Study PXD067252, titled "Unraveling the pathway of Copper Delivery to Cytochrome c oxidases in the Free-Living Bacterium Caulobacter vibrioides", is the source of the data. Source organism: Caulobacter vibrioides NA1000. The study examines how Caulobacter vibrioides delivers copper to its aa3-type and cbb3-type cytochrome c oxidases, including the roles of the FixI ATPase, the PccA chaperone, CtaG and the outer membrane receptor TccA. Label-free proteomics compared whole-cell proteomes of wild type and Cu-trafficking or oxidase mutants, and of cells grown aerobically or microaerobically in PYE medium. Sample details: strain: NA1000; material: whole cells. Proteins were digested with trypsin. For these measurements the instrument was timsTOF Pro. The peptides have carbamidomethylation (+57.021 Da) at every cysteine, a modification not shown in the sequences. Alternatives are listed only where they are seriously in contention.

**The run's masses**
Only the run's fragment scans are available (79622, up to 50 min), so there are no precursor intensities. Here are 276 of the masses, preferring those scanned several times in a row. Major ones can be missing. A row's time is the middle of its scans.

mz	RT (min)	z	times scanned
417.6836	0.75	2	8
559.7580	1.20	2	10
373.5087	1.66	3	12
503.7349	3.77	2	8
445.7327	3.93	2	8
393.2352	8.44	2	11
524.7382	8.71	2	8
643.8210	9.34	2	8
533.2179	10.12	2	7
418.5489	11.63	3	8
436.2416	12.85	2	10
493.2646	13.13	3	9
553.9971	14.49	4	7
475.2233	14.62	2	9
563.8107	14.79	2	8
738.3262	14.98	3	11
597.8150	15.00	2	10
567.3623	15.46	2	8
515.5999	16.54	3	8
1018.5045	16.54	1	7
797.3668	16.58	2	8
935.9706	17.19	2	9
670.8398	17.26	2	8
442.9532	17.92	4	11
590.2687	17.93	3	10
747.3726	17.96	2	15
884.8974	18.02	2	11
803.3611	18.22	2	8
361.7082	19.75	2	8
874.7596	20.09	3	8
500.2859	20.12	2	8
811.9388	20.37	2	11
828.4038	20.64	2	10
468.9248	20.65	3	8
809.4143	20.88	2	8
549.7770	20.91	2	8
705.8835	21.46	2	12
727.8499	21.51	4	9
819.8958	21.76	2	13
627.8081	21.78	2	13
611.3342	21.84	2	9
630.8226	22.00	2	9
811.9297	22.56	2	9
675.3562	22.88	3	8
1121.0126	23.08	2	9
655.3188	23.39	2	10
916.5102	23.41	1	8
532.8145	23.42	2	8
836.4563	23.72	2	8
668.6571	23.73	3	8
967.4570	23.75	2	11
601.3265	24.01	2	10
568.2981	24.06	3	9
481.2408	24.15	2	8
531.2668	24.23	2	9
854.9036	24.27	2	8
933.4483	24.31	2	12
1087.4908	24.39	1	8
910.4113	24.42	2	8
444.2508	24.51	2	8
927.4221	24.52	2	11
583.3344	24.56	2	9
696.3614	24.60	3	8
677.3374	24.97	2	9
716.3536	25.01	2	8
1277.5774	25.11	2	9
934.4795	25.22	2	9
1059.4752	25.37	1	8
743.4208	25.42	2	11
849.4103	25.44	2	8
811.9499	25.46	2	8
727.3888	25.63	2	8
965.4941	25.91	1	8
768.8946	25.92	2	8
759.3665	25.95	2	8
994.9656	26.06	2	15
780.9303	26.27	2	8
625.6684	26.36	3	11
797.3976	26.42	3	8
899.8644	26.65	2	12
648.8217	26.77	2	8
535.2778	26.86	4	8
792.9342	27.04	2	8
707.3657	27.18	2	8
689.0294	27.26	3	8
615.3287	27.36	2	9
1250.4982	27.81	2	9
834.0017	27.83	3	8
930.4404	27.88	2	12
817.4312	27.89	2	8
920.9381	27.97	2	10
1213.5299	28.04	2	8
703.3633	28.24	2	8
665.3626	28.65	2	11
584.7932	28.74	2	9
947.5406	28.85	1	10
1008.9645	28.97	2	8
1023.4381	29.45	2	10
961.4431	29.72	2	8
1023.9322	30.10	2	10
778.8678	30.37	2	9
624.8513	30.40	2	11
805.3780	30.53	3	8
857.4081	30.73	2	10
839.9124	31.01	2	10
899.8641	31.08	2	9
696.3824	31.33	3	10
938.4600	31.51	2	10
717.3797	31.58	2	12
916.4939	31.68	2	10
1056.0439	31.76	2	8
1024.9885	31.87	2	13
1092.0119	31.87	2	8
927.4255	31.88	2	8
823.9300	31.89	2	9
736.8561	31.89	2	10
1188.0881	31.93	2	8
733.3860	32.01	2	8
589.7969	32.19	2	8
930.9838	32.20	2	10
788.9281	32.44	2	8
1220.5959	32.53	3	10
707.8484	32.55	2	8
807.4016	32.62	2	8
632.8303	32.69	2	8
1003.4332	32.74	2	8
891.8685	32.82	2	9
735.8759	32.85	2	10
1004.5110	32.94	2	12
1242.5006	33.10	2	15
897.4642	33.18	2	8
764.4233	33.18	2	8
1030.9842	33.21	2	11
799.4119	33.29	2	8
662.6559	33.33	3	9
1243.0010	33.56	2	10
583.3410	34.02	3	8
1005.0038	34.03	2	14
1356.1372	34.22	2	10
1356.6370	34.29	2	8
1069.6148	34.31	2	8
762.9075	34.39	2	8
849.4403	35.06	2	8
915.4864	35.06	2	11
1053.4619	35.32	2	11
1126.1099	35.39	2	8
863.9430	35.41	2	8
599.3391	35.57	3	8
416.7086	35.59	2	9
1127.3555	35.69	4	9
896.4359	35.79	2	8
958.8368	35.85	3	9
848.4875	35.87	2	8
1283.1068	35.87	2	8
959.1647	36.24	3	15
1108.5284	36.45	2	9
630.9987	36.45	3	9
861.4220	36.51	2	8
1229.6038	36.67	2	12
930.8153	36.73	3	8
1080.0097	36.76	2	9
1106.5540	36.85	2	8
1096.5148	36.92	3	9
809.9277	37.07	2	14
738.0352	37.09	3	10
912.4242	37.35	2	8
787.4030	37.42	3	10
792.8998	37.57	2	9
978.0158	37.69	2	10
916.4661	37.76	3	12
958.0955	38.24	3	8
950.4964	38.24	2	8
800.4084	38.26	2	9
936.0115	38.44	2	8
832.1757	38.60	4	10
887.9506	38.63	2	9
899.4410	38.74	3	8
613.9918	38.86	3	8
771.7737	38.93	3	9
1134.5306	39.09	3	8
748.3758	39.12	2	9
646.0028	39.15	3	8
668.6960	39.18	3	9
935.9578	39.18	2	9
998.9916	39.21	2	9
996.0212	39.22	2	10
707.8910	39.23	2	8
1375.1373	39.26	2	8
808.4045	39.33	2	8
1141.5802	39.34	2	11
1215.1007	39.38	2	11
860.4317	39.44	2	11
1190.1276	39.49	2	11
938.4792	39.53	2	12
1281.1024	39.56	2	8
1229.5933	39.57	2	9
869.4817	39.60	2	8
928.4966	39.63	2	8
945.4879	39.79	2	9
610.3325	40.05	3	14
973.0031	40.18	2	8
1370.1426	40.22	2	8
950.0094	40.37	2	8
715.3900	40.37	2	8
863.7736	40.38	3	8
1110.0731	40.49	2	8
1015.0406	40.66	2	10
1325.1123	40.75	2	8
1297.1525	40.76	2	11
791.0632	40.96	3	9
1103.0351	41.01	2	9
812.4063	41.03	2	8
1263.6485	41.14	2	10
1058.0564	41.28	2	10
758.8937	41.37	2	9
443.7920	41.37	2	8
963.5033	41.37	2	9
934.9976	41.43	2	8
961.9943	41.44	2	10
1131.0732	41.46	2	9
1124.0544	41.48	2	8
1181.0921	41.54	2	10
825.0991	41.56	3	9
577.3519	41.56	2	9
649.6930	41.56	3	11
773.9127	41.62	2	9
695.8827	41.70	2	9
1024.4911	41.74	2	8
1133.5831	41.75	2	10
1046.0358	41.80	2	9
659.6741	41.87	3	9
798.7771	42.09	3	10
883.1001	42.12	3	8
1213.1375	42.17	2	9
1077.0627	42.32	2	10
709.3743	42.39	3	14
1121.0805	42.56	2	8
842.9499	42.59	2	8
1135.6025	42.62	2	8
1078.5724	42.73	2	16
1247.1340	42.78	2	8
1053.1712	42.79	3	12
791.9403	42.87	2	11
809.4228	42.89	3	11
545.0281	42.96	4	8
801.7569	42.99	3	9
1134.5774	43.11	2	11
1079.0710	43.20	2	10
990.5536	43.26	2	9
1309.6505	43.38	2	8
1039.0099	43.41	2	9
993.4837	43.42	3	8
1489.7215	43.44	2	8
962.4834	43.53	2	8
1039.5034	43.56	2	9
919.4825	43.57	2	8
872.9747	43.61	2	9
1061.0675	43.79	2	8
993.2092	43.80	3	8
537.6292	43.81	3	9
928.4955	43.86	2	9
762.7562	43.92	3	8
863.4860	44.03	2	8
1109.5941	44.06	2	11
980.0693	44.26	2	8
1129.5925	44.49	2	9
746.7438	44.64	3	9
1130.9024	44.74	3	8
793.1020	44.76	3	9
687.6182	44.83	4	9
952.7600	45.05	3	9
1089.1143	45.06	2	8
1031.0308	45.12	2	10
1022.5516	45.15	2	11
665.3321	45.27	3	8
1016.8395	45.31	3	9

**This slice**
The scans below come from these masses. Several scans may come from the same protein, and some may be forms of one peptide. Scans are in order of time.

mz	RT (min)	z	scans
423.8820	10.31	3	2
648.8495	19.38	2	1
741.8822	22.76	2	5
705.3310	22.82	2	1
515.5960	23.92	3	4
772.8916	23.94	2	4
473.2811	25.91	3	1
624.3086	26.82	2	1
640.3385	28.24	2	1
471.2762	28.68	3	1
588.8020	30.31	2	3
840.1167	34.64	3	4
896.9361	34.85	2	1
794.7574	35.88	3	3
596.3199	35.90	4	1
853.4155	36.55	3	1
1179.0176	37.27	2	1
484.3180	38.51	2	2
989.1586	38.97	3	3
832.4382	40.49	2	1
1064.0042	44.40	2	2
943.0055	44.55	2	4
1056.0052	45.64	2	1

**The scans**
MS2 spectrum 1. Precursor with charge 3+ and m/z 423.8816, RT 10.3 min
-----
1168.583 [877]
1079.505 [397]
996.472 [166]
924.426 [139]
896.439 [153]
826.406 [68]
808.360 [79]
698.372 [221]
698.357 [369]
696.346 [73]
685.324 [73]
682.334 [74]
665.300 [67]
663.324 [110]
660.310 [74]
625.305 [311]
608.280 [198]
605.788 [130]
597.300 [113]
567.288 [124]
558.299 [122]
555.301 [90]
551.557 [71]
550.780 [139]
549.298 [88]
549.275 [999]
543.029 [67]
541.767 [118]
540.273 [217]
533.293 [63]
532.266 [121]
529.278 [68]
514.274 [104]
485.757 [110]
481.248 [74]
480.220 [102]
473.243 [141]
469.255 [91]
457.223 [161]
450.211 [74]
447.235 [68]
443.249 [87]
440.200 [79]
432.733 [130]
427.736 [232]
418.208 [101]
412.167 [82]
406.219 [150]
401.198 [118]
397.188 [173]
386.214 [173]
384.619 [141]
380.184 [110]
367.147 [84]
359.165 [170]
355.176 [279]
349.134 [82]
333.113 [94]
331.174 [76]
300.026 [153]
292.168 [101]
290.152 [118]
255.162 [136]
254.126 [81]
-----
Marked peaks:
473.243,y4
698.357,y6
427.736,y7++
549.275,y9++
1168.583,y10
359.165,y3-NH3
540.273,y9-H2O++
418.208,p-NH3+++
Leading candidate: TAQDRPQPSNR, probability 98%
From: Phospholipid-lipopolysaccharide ABC transporter (CCNA_00307, A0A0H3C504)

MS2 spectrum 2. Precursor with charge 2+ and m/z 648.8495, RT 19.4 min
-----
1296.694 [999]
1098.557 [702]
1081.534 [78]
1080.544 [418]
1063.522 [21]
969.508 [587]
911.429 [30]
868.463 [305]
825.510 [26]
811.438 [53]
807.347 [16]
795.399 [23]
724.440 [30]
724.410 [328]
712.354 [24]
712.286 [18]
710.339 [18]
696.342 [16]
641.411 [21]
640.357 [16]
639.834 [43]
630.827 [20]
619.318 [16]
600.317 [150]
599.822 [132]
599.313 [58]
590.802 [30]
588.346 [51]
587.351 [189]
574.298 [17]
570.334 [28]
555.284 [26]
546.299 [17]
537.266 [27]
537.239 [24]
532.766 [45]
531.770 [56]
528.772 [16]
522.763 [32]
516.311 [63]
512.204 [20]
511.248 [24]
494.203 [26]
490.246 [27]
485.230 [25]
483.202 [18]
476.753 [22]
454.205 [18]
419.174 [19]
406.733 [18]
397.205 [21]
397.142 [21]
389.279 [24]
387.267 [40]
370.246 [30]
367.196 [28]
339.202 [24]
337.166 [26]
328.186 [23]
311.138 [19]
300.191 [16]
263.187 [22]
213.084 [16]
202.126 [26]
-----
Marked peaks:
387.267,y3
516.311,y4
587.351,y5
724.410,y6
811.438,y7
868.463,y8
969.508,y9
1098.557,y10
599.313,y11++
328.186,b3
710.339,b7
370.246,y3-NH3
476.753,y9-NH3++
1080.544,y10-H2O
1081.534,y10-NH3
590.802,y11-NH3++
555.284,b6-H2O
300.191,a3
639.834,p-H2O++
1296.694,p
Leading candidate: VVETGSHAELVR, probability 99%
From: Phospholipid-lipopolysaccharide ABC transporter (CCNA_00307, A0A0H3C504)

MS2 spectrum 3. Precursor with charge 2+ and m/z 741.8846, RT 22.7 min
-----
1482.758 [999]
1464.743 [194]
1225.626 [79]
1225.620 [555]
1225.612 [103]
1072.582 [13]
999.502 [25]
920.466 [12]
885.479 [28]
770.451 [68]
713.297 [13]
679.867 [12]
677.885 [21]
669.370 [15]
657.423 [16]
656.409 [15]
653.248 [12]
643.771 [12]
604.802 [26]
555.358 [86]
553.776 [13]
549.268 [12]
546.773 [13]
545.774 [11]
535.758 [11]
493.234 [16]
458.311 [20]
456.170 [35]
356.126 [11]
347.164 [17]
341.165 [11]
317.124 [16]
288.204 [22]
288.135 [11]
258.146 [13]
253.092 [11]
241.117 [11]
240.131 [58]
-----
Marked peaks:
288.204,y2
458.311,y4
555.358,y5
656.409,y6
770.451,y7
885.479,y8
1225.620,y11
258.146,b2
713.297,b6
604.802,y11-NH3++
240.131,b2-H2O
241.117,b2-NH3
1482.758,p
456.170,internal-PEND
Leading candidate: EKPENDNTPGILR, probability 99%
From: Lysozyme inhibitor LprI-like N-terminal domain-containing protein (CCNA_03089, A0A0H3CBD6)

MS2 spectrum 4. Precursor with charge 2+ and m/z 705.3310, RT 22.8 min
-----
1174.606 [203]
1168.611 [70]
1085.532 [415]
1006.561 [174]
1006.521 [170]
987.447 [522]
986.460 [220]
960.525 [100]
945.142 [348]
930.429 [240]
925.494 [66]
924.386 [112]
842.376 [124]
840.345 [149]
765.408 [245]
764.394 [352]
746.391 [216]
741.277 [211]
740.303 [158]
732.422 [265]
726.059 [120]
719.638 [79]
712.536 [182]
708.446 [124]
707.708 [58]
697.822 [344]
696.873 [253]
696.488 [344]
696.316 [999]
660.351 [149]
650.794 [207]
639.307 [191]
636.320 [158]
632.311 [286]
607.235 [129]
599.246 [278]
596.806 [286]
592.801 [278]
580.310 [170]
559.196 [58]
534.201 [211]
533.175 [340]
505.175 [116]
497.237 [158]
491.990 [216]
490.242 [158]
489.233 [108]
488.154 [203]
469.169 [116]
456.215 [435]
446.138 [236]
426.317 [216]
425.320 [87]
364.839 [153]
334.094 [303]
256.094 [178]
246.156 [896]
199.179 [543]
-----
Marked peaks:
246.156,y2
489.233,y4
636.320,y5
764.394,y6
1006.521,y8
596.806,y10++
533.175,b5
746.391,y6-H2O
1174.606,y10-H2O
505.175,a5
696.316,p-H2O++
Leading candidate: CGDAEIKFQDAR, probability 99%
From: Lysozyme inhibitor LprI-like N-terminal domain-containing protein (CCNA_03089, A0A0H3CBD6)

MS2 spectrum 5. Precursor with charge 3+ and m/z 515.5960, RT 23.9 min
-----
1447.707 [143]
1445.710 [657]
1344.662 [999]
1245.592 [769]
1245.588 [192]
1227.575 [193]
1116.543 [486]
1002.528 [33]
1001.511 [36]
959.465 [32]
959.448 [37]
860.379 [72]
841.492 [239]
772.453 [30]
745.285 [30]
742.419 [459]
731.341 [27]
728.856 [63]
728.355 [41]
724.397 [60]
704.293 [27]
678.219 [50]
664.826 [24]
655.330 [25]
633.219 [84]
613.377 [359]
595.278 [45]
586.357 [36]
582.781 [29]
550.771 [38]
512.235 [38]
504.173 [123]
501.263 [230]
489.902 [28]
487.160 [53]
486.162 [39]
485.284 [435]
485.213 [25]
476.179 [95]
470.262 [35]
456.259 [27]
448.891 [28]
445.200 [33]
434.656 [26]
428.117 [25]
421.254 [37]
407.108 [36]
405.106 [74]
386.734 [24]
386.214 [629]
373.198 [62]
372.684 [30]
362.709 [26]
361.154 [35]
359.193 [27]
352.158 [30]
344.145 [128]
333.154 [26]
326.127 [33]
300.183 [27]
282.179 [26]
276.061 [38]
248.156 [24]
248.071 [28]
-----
Marked peaks:
386.214,y3
485.284,y4
613.377,y5
742.419,y6
841.492,y7
421.254,y7++
1001.511,y8
501.263,y8++
1116.543,y9
1245.588,y10
1344.662,y11
448.891,y11+++
1445.710,y12
704.293,b6
362.709,y6-H2O++
1227.575,y10-H2O
282.179,b3-H2O
344.145,internal-VED
405.106,internal-EDC
504.173,internal-VEDC
Leading candidate: VTVEDCVEKVPNR, probability 99%
From: DNA-directed RNA polymerase subunit omega (rpoZ, B8H618)

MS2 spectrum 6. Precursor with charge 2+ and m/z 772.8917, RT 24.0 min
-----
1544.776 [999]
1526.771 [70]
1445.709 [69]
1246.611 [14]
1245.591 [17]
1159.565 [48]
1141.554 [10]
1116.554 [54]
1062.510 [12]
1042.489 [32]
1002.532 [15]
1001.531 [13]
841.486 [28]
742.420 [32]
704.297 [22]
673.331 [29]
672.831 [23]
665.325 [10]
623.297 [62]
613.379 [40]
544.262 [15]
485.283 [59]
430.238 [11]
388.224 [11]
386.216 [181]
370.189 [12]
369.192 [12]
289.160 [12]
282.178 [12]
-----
Same neutral mass as scan 5, at another charge and at about the same time. Shared peaks include that scan's y4, y5, y6, y7, y8, y9, y10 and y12.
Marked peaks:
289.160,y2
386.216,y3
485.283,y4
613.379,y5
742.420,y6
841.486,y7
1001.531,y8
1116.554,y9
1245.591,y10
623.297,y10++
672.831,y11++
1445.709,y12
544.262,b5
704.297,b6
1159.565,b10
369.192,y3-NH3
282.178,b3-H2O
1042.489,b9-H2O
1141.554,b10-H2O
1544.776,p
673.331,y11++ isotope
1002.532,y8 isotope
Leading candidate: VTVEDCVEKVPNR, probability 99%
From: DNA-directed RNA polymerase subunit omega (rpoZ, B8H618)

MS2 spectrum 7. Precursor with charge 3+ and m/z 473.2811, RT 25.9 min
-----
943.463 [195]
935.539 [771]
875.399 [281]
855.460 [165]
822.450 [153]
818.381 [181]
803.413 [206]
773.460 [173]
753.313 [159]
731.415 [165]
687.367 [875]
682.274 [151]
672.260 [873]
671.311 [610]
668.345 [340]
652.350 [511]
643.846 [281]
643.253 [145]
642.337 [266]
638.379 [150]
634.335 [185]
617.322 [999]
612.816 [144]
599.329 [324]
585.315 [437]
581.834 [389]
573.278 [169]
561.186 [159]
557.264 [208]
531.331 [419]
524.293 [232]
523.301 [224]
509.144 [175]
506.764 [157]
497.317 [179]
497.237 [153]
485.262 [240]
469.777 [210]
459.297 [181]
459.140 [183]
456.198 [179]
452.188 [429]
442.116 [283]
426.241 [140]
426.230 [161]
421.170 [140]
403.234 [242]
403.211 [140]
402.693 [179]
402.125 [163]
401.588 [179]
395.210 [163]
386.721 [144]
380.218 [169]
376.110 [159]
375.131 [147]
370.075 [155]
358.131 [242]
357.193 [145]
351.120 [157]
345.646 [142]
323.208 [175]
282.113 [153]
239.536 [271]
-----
Marked peaks:
403.234,y3
531.331,y4
822.450,y7
935.539,y8
581.834,y10++
638.379,y11++
403.211,y7-NH3++
523.301,y9-H2O++
Leading candidate: AALVQIGPHKIDR, probability 99%
From: Chorismate synthase (aroC, B8H3W7)

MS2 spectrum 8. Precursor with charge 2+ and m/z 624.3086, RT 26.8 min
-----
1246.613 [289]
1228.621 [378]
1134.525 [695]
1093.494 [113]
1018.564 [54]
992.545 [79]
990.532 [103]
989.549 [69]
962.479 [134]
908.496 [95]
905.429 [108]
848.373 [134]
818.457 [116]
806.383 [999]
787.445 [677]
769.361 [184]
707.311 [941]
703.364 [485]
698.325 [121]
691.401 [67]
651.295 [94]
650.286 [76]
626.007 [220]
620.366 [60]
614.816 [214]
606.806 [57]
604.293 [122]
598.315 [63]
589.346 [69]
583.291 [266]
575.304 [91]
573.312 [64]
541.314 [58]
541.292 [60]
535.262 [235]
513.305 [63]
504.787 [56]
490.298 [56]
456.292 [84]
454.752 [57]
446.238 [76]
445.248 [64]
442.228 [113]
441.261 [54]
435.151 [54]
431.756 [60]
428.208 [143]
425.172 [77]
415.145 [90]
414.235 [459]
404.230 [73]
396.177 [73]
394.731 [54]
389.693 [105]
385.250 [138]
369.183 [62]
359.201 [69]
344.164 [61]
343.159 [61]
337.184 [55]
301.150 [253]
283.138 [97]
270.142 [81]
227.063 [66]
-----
Marked peaks:
404.230,y3
535.262,y4
650.286,y5
707.311,y6
806.383,y7
962.479,y9
1134.525,y11
343.159,b4
442.228,b5
541.292,b6
598.315,b7
414.235,a5
Leading candidate: IGN(deam)GVVGDMQTR, probability 98%
From: Phospholipid-lipopolysaccharide ABC transporter (CCNA_00307, A0A0H3C504)

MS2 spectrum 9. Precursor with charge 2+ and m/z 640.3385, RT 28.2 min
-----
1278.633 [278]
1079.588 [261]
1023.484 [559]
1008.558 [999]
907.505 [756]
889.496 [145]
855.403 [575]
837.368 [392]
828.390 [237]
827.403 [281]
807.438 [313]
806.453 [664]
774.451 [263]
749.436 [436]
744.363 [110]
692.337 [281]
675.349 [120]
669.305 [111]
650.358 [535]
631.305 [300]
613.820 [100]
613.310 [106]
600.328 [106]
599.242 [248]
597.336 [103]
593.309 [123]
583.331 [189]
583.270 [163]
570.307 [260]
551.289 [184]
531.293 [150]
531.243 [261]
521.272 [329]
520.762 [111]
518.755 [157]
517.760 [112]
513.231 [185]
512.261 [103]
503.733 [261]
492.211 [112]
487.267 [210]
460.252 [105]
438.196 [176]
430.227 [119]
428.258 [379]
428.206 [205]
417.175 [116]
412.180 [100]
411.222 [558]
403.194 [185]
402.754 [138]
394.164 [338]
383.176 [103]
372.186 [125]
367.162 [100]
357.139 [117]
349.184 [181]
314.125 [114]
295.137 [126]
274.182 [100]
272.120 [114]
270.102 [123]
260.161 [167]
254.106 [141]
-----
Marked peaks:
274.182,y2
551.289,y4
650.358,y5
749.436,y6
806.453,y7
907.505,y8
1008.558,y9
1079.588,y10
272.120,b3
531.243,b6
889.496,y8-H2O
531.293,y10-H2O++
513.231,b6-H2O
Leading candidate: EAATTGVVNYVR, probability 99%
From: Phospholipid-lipopolysaccharide ABC transporter (CCNA_00307, A0A0H3C504)

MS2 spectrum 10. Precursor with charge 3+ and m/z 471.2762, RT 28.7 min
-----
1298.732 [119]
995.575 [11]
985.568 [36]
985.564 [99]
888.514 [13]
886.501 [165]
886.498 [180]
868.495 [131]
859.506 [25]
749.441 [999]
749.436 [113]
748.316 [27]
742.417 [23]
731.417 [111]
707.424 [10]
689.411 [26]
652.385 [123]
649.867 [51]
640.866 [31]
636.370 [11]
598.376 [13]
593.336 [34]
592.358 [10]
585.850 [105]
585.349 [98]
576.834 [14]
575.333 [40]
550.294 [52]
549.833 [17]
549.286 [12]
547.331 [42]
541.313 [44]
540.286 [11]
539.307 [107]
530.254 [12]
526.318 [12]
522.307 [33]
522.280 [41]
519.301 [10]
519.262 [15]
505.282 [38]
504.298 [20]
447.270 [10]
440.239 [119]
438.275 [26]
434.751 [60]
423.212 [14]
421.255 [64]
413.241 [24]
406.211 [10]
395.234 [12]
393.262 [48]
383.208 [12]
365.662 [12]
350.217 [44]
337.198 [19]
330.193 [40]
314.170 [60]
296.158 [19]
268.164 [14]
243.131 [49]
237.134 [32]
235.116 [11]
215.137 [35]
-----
Marked peaks:
383.208,y3
440.239,y4
539.307,y5
652.385,y6
749.441,y7
886.501,y8
985.568,y9
549.833,y10++
585.349,y11++
1298.732,y12
649.867,y12++
243.131,b2
314.170,b3
526.318,b5
423.212,y4-NH3
522.280,y5-NH3
541.313,y10-NH3++
576.834,y11-NH3++
640.866,y12-H2O++
296.158,b3-H2O
742.417,b7-H2O
215.137,a2
237.134,internal-VH
350.217,internal-IVH
413.241,internal-EAIV
421.255,internal-AIVH
447.270,internal-IVHP
575.333,internal-PLVGAH
585.850,y11++ isotope
Leading candidate: LEAIVHPLVGAHR, probability 99%
From: Dephospho-CoA kinase (coaE, P58100)

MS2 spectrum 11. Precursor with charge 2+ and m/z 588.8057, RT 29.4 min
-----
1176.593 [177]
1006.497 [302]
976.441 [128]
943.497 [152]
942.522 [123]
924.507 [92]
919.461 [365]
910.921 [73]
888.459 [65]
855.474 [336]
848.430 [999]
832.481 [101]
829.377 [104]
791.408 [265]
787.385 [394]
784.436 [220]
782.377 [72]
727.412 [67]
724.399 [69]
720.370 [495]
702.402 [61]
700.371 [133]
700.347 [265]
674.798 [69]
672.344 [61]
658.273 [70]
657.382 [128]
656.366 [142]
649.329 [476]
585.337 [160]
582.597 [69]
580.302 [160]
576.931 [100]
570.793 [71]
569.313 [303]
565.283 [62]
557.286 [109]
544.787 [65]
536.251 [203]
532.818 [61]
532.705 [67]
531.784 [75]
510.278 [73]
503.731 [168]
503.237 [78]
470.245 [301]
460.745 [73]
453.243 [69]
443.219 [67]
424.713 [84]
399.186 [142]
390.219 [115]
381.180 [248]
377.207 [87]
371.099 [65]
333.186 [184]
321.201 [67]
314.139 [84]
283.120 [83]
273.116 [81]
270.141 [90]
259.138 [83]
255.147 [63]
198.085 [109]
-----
Marked peaks:
536.251,y4
649.329,y5
720.370,y6
791.408,y7
848.430,y8
424.713,y8++
919.461,y9
1006.497,y10
273.116,y2-NH3
585.337,y5-CH4SO
727.412,y7-CH4SO
724.399,b9-CH4SO
580.302,p-NH3++
Leading candidate: GISAGAALM(ox)VDR, probability 99%
From: DNA-directed RNA polymerase subunit omega (rpoZ, B8H618)

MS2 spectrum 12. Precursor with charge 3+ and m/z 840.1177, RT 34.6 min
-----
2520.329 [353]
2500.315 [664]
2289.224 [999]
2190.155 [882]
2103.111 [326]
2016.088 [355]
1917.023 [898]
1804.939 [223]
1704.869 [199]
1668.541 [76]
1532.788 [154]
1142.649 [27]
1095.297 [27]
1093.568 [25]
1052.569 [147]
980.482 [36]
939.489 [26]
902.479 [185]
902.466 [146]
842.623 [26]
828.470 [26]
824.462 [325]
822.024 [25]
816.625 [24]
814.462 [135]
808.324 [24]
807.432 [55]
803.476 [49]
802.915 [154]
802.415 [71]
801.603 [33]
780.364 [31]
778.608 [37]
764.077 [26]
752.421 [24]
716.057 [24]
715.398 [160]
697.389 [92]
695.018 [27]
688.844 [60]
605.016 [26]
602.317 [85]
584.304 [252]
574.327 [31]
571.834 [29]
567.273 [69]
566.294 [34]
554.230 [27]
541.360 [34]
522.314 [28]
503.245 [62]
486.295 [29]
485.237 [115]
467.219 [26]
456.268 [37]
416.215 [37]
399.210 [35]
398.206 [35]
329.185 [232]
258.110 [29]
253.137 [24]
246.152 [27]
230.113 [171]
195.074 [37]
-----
Marked peaks: none
Leading candidate: none found

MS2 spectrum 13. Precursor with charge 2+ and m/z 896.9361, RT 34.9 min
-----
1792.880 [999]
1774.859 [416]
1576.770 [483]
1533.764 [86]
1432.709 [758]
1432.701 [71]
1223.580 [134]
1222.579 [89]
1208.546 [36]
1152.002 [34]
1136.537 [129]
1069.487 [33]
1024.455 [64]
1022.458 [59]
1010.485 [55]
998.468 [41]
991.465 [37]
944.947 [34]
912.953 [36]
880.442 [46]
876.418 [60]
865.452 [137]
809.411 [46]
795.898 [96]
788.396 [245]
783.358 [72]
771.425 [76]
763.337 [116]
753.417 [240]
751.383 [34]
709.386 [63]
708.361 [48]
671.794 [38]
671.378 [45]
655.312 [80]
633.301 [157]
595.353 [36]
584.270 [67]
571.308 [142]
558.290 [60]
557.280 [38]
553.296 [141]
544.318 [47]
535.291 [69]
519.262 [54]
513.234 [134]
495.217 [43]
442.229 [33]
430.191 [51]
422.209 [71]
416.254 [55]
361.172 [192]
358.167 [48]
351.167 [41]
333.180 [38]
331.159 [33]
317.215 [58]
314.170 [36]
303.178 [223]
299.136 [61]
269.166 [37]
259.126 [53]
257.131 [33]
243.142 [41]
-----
Marked peaks:
303.178,y2
633.301,y5
1022.458,y8
1222.579,y10
1432.709,y12
1533.764,y13
795.898,y14++
361.172,b4
571.308,b6
771.425,b8
553.296,b6-H2O
753.417,b8-H2O
333.180,a4
1792.880,p
671.378,internal-PISLM(ox)I
1223.580,y10 isotope
Leading candidate: TTGTPISLM(ox)IENTDQR, probability 99%
From: Chorismate synthase (aroC, B8H3W7)
Likely also present: TDPQAAAQEAYEEAGLK (2+, m/z 896.43): b5 513.234, b6 584.270, y7 809.411, y8 880.442

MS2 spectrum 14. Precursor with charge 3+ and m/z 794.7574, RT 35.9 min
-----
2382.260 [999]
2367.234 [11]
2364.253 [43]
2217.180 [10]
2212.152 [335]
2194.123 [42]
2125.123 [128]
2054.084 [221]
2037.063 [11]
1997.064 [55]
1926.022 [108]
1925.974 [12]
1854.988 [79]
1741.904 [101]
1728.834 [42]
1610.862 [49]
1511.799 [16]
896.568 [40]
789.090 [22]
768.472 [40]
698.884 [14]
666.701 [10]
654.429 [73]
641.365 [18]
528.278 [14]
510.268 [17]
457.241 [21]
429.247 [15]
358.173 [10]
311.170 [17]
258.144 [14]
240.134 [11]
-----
Against scan 11, the neutral mass is about 1205.65 Da heavier. Shifted by that mass: that scan's y4 to 1741.904 (y15 here), y5 to 1854.988 (y16 here), y6 to 1926.022 (y17 here), y7 to 1997.064 (y18 here), y8 to 2054.084 (y19 here).
Marked peaks:
654.429,y6
768.472,y7
896.568,y8
698.884,y12++
1511.799,y13
1610.862,y14
1741.904,y15
1854.988,y16
1926.022,y17
1997.064,y18
2054.084,y19
2125.123,y20
2212.152,y21
258.144,b3
457.241,b6
528.278,b7
641.365,b8
1728.834,b17
2037.063,y19-NH3
2194.123,y21-H2O
240.134,b3-H2O
311.170,b4-H2O
510.268,b7-H2O
429.247,a6
2382.260,p
358.173,internal-NDK
Leading candidate: GISAGAALMVDRDNDKNPVVALR, probability 99%
From: DNA-directed RNA polymerase subunit omega (rpoZ, B8H618)

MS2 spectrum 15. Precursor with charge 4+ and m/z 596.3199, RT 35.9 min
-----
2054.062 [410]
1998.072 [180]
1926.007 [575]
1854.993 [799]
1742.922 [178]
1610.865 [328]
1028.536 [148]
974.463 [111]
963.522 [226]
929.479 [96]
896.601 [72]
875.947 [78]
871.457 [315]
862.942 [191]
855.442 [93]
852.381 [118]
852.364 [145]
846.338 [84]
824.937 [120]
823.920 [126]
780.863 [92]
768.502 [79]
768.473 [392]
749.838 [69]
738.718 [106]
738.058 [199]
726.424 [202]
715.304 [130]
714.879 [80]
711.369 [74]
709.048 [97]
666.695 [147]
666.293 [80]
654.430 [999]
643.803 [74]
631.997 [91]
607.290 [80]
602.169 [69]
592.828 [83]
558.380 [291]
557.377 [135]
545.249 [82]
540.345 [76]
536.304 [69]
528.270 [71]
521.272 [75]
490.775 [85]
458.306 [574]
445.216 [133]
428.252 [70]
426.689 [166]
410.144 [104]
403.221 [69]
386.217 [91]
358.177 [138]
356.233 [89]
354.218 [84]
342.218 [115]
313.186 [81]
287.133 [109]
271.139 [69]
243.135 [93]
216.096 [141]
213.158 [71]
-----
The same neutral mass as scan 14, at another charge and at about the same time. Recurring here: scan 14's b7, y6, y7, y14, y16, y17 and y19.
Marked peaks:
458.306,y4
557.377,y5
654.430,y6
768.473,y7
1610.865,y14
1854.993,y16
1926.007,y17
963.522,y17++
2054.062,y19
709.048,y20+++
738.058,y21+++
528.270,b7
871.457,b10
342.218,y3-NH3
540.345,y5-NH3
862.942,y15-NH3++
216.096,internal-SAG
271.139,internal-AGAA
287.133,internal-SAGA
313.186,internal-GAAL
Leading candidate: GISAGAALMVDRDNDKNPVVALR, probability 99%
From: DNA-directed RNA polymerase subunit omega (rpoZ, B8H618)

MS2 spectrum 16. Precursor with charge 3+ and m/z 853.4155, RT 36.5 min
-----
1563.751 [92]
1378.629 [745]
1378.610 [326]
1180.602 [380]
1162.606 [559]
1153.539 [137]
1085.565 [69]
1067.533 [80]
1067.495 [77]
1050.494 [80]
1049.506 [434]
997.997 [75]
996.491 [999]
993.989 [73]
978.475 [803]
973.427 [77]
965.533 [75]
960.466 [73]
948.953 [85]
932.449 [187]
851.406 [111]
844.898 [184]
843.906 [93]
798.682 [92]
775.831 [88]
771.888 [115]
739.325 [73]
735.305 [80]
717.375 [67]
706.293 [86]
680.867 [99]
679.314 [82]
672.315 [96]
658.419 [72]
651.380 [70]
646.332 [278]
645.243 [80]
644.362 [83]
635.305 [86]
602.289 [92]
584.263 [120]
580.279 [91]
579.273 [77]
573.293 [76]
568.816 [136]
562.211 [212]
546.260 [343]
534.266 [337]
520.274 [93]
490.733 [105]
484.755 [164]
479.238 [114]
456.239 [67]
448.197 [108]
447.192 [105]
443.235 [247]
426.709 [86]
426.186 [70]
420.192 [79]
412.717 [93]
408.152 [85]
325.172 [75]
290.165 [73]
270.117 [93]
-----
Marked peaks:
546.260,y6
932.449,y10
1378.629,y14
479.238,b5
996.491,b9
1067.533,b10
534.266,b10++
1180.602,b11
851.406,b8-NH3
978.475,b9-H2O
1049.506,b10-H2O
1050.494,b10-NH3
1162.606,b11-H2O
948.953,b18-NH3++
997.997,b19-H2O++
447.192,internal-PEGY
Leading candidate: QAAAHEFIQALPEGYDTAVGEGGAR, probability 90%
From: Phospholipid-lipopolysaccharide ABC transporter (CCNA_00307, A0A0H3C504)

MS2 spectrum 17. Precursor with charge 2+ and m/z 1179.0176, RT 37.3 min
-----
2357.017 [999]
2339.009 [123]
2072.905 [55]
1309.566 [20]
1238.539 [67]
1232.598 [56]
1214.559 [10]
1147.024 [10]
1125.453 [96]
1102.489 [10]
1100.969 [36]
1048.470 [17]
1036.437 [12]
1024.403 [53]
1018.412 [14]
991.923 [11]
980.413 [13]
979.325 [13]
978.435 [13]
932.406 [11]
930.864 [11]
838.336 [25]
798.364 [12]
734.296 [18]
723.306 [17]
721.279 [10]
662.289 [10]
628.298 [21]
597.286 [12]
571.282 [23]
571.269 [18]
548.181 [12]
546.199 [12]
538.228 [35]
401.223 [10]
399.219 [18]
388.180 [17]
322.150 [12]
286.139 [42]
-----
Marked peaks:
322.150,y2
538.228,y4
723.306,y6
838.336,y7
1024.403,y9
1125.453,y10
1238.539,y11
1309.566,y12
1036.437,y20++
1100.969,y21++
286.139,b3
399.219,b4
571.269,b6
628.298,b7
1048.470,b11
1232.598,b13
1214.559,b13-H2O
2357.017,p
Leading candidate: GVEIGDGFDSAALTGEDNADTM(ox)R, probability 99%
From: Chorismate synthase (aroC, B8H3W7)

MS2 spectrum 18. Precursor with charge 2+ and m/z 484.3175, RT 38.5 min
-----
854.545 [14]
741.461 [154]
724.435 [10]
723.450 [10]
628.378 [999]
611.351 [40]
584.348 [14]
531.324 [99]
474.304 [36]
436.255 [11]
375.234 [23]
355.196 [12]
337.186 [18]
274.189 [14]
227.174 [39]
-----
Marked peaks:
274.189,y2
375.234,y3
474.304,y4
531.324,y5
628.378,y6
741.461,y7
854.545,y8
227.174,b2
611.351,y6-NH3
723.450,y7-H2O
724.435,y7-NH3
355.196,internal-PGVT
Leading candidate: LIIPGVTVR, probability 99%
From: Chorismate synthase (aroC, B8H3W7)

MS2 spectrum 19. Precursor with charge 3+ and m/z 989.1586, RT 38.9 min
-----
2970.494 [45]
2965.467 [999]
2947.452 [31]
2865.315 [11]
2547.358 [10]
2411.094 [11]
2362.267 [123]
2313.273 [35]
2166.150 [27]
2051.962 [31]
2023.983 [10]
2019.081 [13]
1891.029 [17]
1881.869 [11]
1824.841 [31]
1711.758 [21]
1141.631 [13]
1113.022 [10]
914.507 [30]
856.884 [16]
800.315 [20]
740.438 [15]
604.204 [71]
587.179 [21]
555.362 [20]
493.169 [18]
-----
Marked peaks:
555.362,y5
740.438,y7
914.507,y9
1141.631,y12
1891.029,y20
2019.081,y21
2166.150,y22
2362.267,y24
2547.358,y26
604.204,b6
800.315,b8
1711.758,b17
1824.841,b18
1881.869,b19
2051.962,b21
2411.094,b25
587.179,b6-NH3
2965.467,p
Leading candidate: MGDDGQPVFQSNHAGGILGGISSGQPIVAR, probability 90%
From: Chorismate synthase (aroC, B8H3W7)

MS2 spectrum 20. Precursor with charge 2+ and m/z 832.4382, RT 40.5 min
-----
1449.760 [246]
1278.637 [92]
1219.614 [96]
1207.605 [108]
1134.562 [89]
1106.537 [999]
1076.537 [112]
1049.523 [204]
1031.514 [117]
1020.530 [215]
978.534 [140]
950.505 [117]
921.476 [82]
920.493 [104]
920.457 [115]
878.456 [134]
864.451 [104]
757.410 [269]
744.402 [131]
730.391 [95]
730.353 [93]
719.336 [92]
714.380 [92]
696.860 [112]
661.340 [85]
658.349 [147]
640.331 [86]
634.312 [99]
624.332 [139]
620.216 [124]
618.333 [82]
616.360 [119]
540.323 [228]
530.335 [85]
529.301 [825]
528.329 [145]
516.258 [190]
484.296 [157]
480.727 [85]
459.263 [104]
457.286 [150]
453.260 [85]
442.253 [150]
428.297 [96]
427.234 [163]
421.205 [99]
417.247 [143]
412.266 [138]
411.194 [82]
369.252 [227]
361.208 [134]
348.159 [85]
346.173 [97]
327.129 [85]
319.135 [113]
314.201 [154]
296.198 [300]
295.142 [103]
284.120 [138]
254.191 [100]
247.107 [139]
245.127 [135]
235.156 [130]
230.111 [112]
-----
Marked peaks:
361.208,y3
529.301,y5
658.349,y6
757.410,y7
920.457,y8
1049.523,y9
1106.537,y10
1219.614,y11
744.402,b7
640.331,y6-H2O
1031.514,y9-H2O
516.258,y9-H2O++
296.198,b3-H2O
427.234,b4-H2O
540.323,b5-H2O
Leading candidate: LTVMLGEYVEPAVDK, probability 99%
From: Phospholipid-lipopolysaccharide ABC transporter (CCNA_00307, A0A0H3C504)

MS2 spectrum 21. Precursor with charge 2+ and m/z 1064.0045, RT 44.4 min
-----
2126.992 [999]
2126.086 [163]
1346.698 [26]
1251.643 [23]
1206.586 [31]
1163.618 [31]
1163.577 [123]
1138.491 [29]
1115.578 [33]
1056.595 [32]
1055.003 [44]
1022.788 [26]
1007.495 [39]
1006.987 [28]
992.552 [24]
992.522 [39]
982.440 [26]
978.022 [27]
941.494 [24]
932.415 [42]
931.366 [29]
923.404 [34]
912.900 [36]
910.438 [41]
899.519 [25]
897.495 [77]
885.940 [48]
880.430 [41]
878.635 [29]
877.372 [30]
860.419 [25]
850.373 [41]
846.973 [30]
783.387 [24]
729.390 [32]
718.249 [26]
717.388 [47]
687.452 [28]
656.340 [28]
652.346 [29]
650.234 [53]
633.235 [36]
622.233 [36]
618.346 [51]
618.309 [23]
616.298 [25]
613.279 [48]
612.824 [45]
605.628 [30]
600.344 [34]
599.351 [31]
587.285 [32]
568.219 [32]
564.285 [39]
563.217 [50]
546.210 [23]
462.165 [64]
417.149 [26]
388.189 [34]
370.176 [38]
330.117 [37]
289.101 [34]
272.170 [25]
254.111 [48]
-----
Marked peaks:
618.346,y6
1163.618,y11
462.165,b5
563.217,b6
650.234,b7
877.372,b9
600.344,y6-H2O
729.390,y7-H2O
860.419,y8-H2O
1346.698,y13-NH3
1055.003,p-H2O++
2126.992,p
Leading candidate: GAM(ox)GETSNLSTAIMESLDGVK, probability 90%
From: Phospholipid-lipopolysaccharide ABC transporter (CCNA_00307, A0A0H3C504)

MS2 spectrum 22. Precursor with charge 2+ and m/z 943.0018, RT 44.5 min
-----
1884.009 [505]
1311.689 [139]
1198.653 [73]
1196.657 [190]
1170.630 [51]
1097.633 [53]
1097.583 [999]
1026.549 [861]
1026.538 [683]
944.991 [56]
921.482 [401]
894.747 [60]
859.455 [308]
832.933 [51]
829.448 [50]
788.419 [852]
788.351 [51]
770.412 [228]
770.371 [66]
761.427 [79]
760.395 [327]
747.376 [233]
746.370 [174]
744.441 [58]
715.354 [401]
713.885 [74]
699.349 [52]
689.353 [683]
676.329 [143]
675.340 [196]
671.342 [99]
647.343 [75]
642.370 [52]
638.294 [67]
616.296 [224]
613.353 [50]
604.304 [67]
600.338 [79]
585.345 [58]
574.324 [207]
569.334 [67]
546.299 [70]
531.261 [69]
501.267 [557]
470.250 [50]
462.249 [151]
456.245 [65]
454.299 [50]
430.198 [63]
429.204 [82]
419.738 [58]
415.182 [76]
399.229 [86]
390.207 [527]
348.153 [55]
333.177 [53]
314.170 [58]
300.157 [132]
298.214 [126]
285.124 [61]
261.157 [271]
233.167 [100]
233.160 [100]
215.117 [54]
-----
Marked peaks:
333.177,y3
501.267,y5
616.296,y6
715.354,y7
1026.549,y10
1097.583,y11
1196.657,y12
1311.689,y13
261.157,b2
390.207,b3
574.324,b5
689.353,b6
788.419,b7
859.455,b8
1170.630,b11
456.245,y9-H2O++
647.343,y13-H2O++
671.342,b6-H2O
770.412,b7-H2O
233.167,a2
300.157,internal-ALD
314.170,internal-EAL
Leading candidate: LFEALDVAPTIVDPADAK, probability 99%
From: Phospholipid-lipopolysaccharide ABC transporter (CCNA_00307, A0A0H3C504)

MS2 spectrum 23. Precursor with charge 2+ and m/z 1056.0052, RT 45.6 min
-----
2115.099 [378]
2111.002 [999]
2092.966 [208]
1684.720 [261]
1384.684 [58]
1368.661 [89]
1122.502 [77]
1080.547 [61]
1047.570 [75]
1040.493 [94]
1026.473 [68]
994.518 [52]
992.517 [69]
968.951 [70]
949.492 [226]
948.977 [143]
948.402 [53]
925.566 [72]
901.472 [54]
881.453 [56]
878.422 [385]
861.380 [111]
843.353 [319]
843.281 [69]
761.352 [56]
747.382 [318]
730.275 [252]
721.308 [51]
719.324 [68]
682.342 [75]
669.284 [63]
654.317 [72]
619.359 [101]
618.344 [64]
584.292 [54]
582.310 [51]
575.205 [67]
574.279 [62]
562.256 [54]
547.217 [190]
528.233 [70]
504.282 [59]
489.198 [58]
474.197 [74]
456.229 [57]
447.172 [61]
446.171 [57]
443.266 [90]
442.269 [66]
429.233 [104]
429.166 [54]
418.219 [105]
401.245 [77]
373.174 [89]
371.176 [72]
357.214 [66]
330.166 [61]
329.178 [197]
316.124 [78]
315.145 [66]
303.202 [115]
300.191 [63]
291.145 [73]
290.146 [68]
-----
Compared with scan 21, this peptide measures about 16.00 Da lighter. Recurring here: that scan's y6. Moved by the same mass: scan 21's b5 to 446.171, b6 to 547.217, b9 to 861.380.
Marked peaks:
303.202,y3
618.344,y6
747.382,y7
878.422,y8
582.310,y11++
446.171,b5
547.217,b6
861.380,b9
948.402,b10
730.275,b8-H2O
843.353,b9-H2O
2111.002,p
330.166,internal-ESL
373.174,internal-SLDG
Leading candidate: GAMGETSNLSTAIMESLDGVK, probability 90%
From: Phospholipid-lipopolysaccharide ABC transporter (CCNA_00307, A0A0H3C504)

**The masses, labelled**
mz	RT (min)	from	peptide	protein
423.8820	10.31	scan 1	TAQDRPQPSNR	Phospholipid-lipopolysaccharide ABC transporter (A0A0H3C504)
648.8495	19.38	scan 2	VVETGSHAELVR	Phospholipid-lipopolysaccharide ABC transporter (A0A0H3C504)
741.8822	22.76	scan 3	EKPENDNTPGILR	Lysozyme inhibitor LprI-like N-terminal domain-containing protein (A0A0H3CBD6)
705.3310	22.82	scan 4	CGDAEIKFQDAR	Lysozyme inhibitor LprI-like N-terminal domain-containing protein (A0A0H3CBD6)
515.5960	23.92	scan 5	VTVEDCVEKVPNR	rpoZ
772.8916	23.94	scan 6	VTVEDCVEKVPNR	rpoZ
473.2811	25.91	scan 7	AALVQIGPHKIDR	aroC
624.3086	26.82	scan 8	IGN(deam)GVVGDMQTR	Phospholipid-lipopolysaccharide ABC transporter (A0A0H3C504)
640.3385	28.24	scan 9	EAATTGVVNYVR	Phospholipid-lipopolysaccharide ABC transporter (A0A0H3C504)
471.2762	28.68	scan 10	LEAIVHPLVGAHR	coaE
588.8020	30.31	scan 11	GISAGAALM(ox)VDR	rpoZ
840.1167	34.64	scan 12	unknown	-
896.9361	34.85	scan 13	TTGTPISLM(ox)IENTDQR	aroC
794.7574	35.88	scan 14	GISAGAALMVDRDNDKNPVVALR	rpoZ
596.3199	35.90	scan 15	GISAGAALMVDRDNDKNPVVALR	rpoZ
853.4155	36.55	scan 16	QAAAHEFIQALPEGYDTAVGEGGAR	Phospholipid-lipopolysaccharide ABC transporter (A0A0H3C504)
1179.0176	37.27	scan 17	GVEIGDGFDSAALTGEDNADTM(ox)R	aroC
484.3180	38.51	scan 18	LIIPGVTVR	aroC
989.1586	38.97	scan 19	MGDDGQPVFQSNHAGGILGGISSGQPIVAR	aroC
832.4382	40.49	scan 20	LTVMLGEYVEPAVDK	Phospholipid-lipopolysaccharide ABC transporter (A0A0H3C504)
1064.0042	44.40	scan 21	GAM(ox)GETSNLSTAIMESLDGVK	Phospholipid-lipopolysaccharide ABC transporter (A0A0H3C504)
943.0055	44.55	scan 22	LFEALDVAPTIVDPADAK	Phospholipid-lipopolysaccharide ABC transporter (A0A0H3C504)
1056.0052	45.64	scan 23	GAMGETSNLSTAIMESLDGVK	Phospholipid-lipopolysaccharide ABC transporter (A0A0H3C504)

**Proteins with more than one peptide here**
- Scans 1, 2, 8, 9, 16, 20, 21, 22 and 23: 8 peptides of Phospholipid-lipopolysaccharide ABC transporter (CCNA_00307, A0A0H3C504). These scans cover residues 2-12, 43-57, 95-106, 140-151, 198-218, 331-348, 469-493 and 569-580 of its 607 residues.
- Scans 3 and 4: 2 peptides of Lysozyme inhibitor LprI-like N-terminal domain-containing protein (CCNA_03089, A0A0H3CBD6). These scans cover residues 39-63 of its 137 residues.
- Scans 5, 6, 11, 14 and 15: 3 peptides of DNA-directed RNA polymerase subunit omega (rpoZ, B8H618). These scans cover residues 4-16 and 29-51 of its 119 residues.
- Scans 7, 13, 17, 18 and 19: 5 peptides of Chorismate synthase (aroC, B8H3W7). These scans cover residues 82-97, 149-170 and 247-299 of its 372 residues.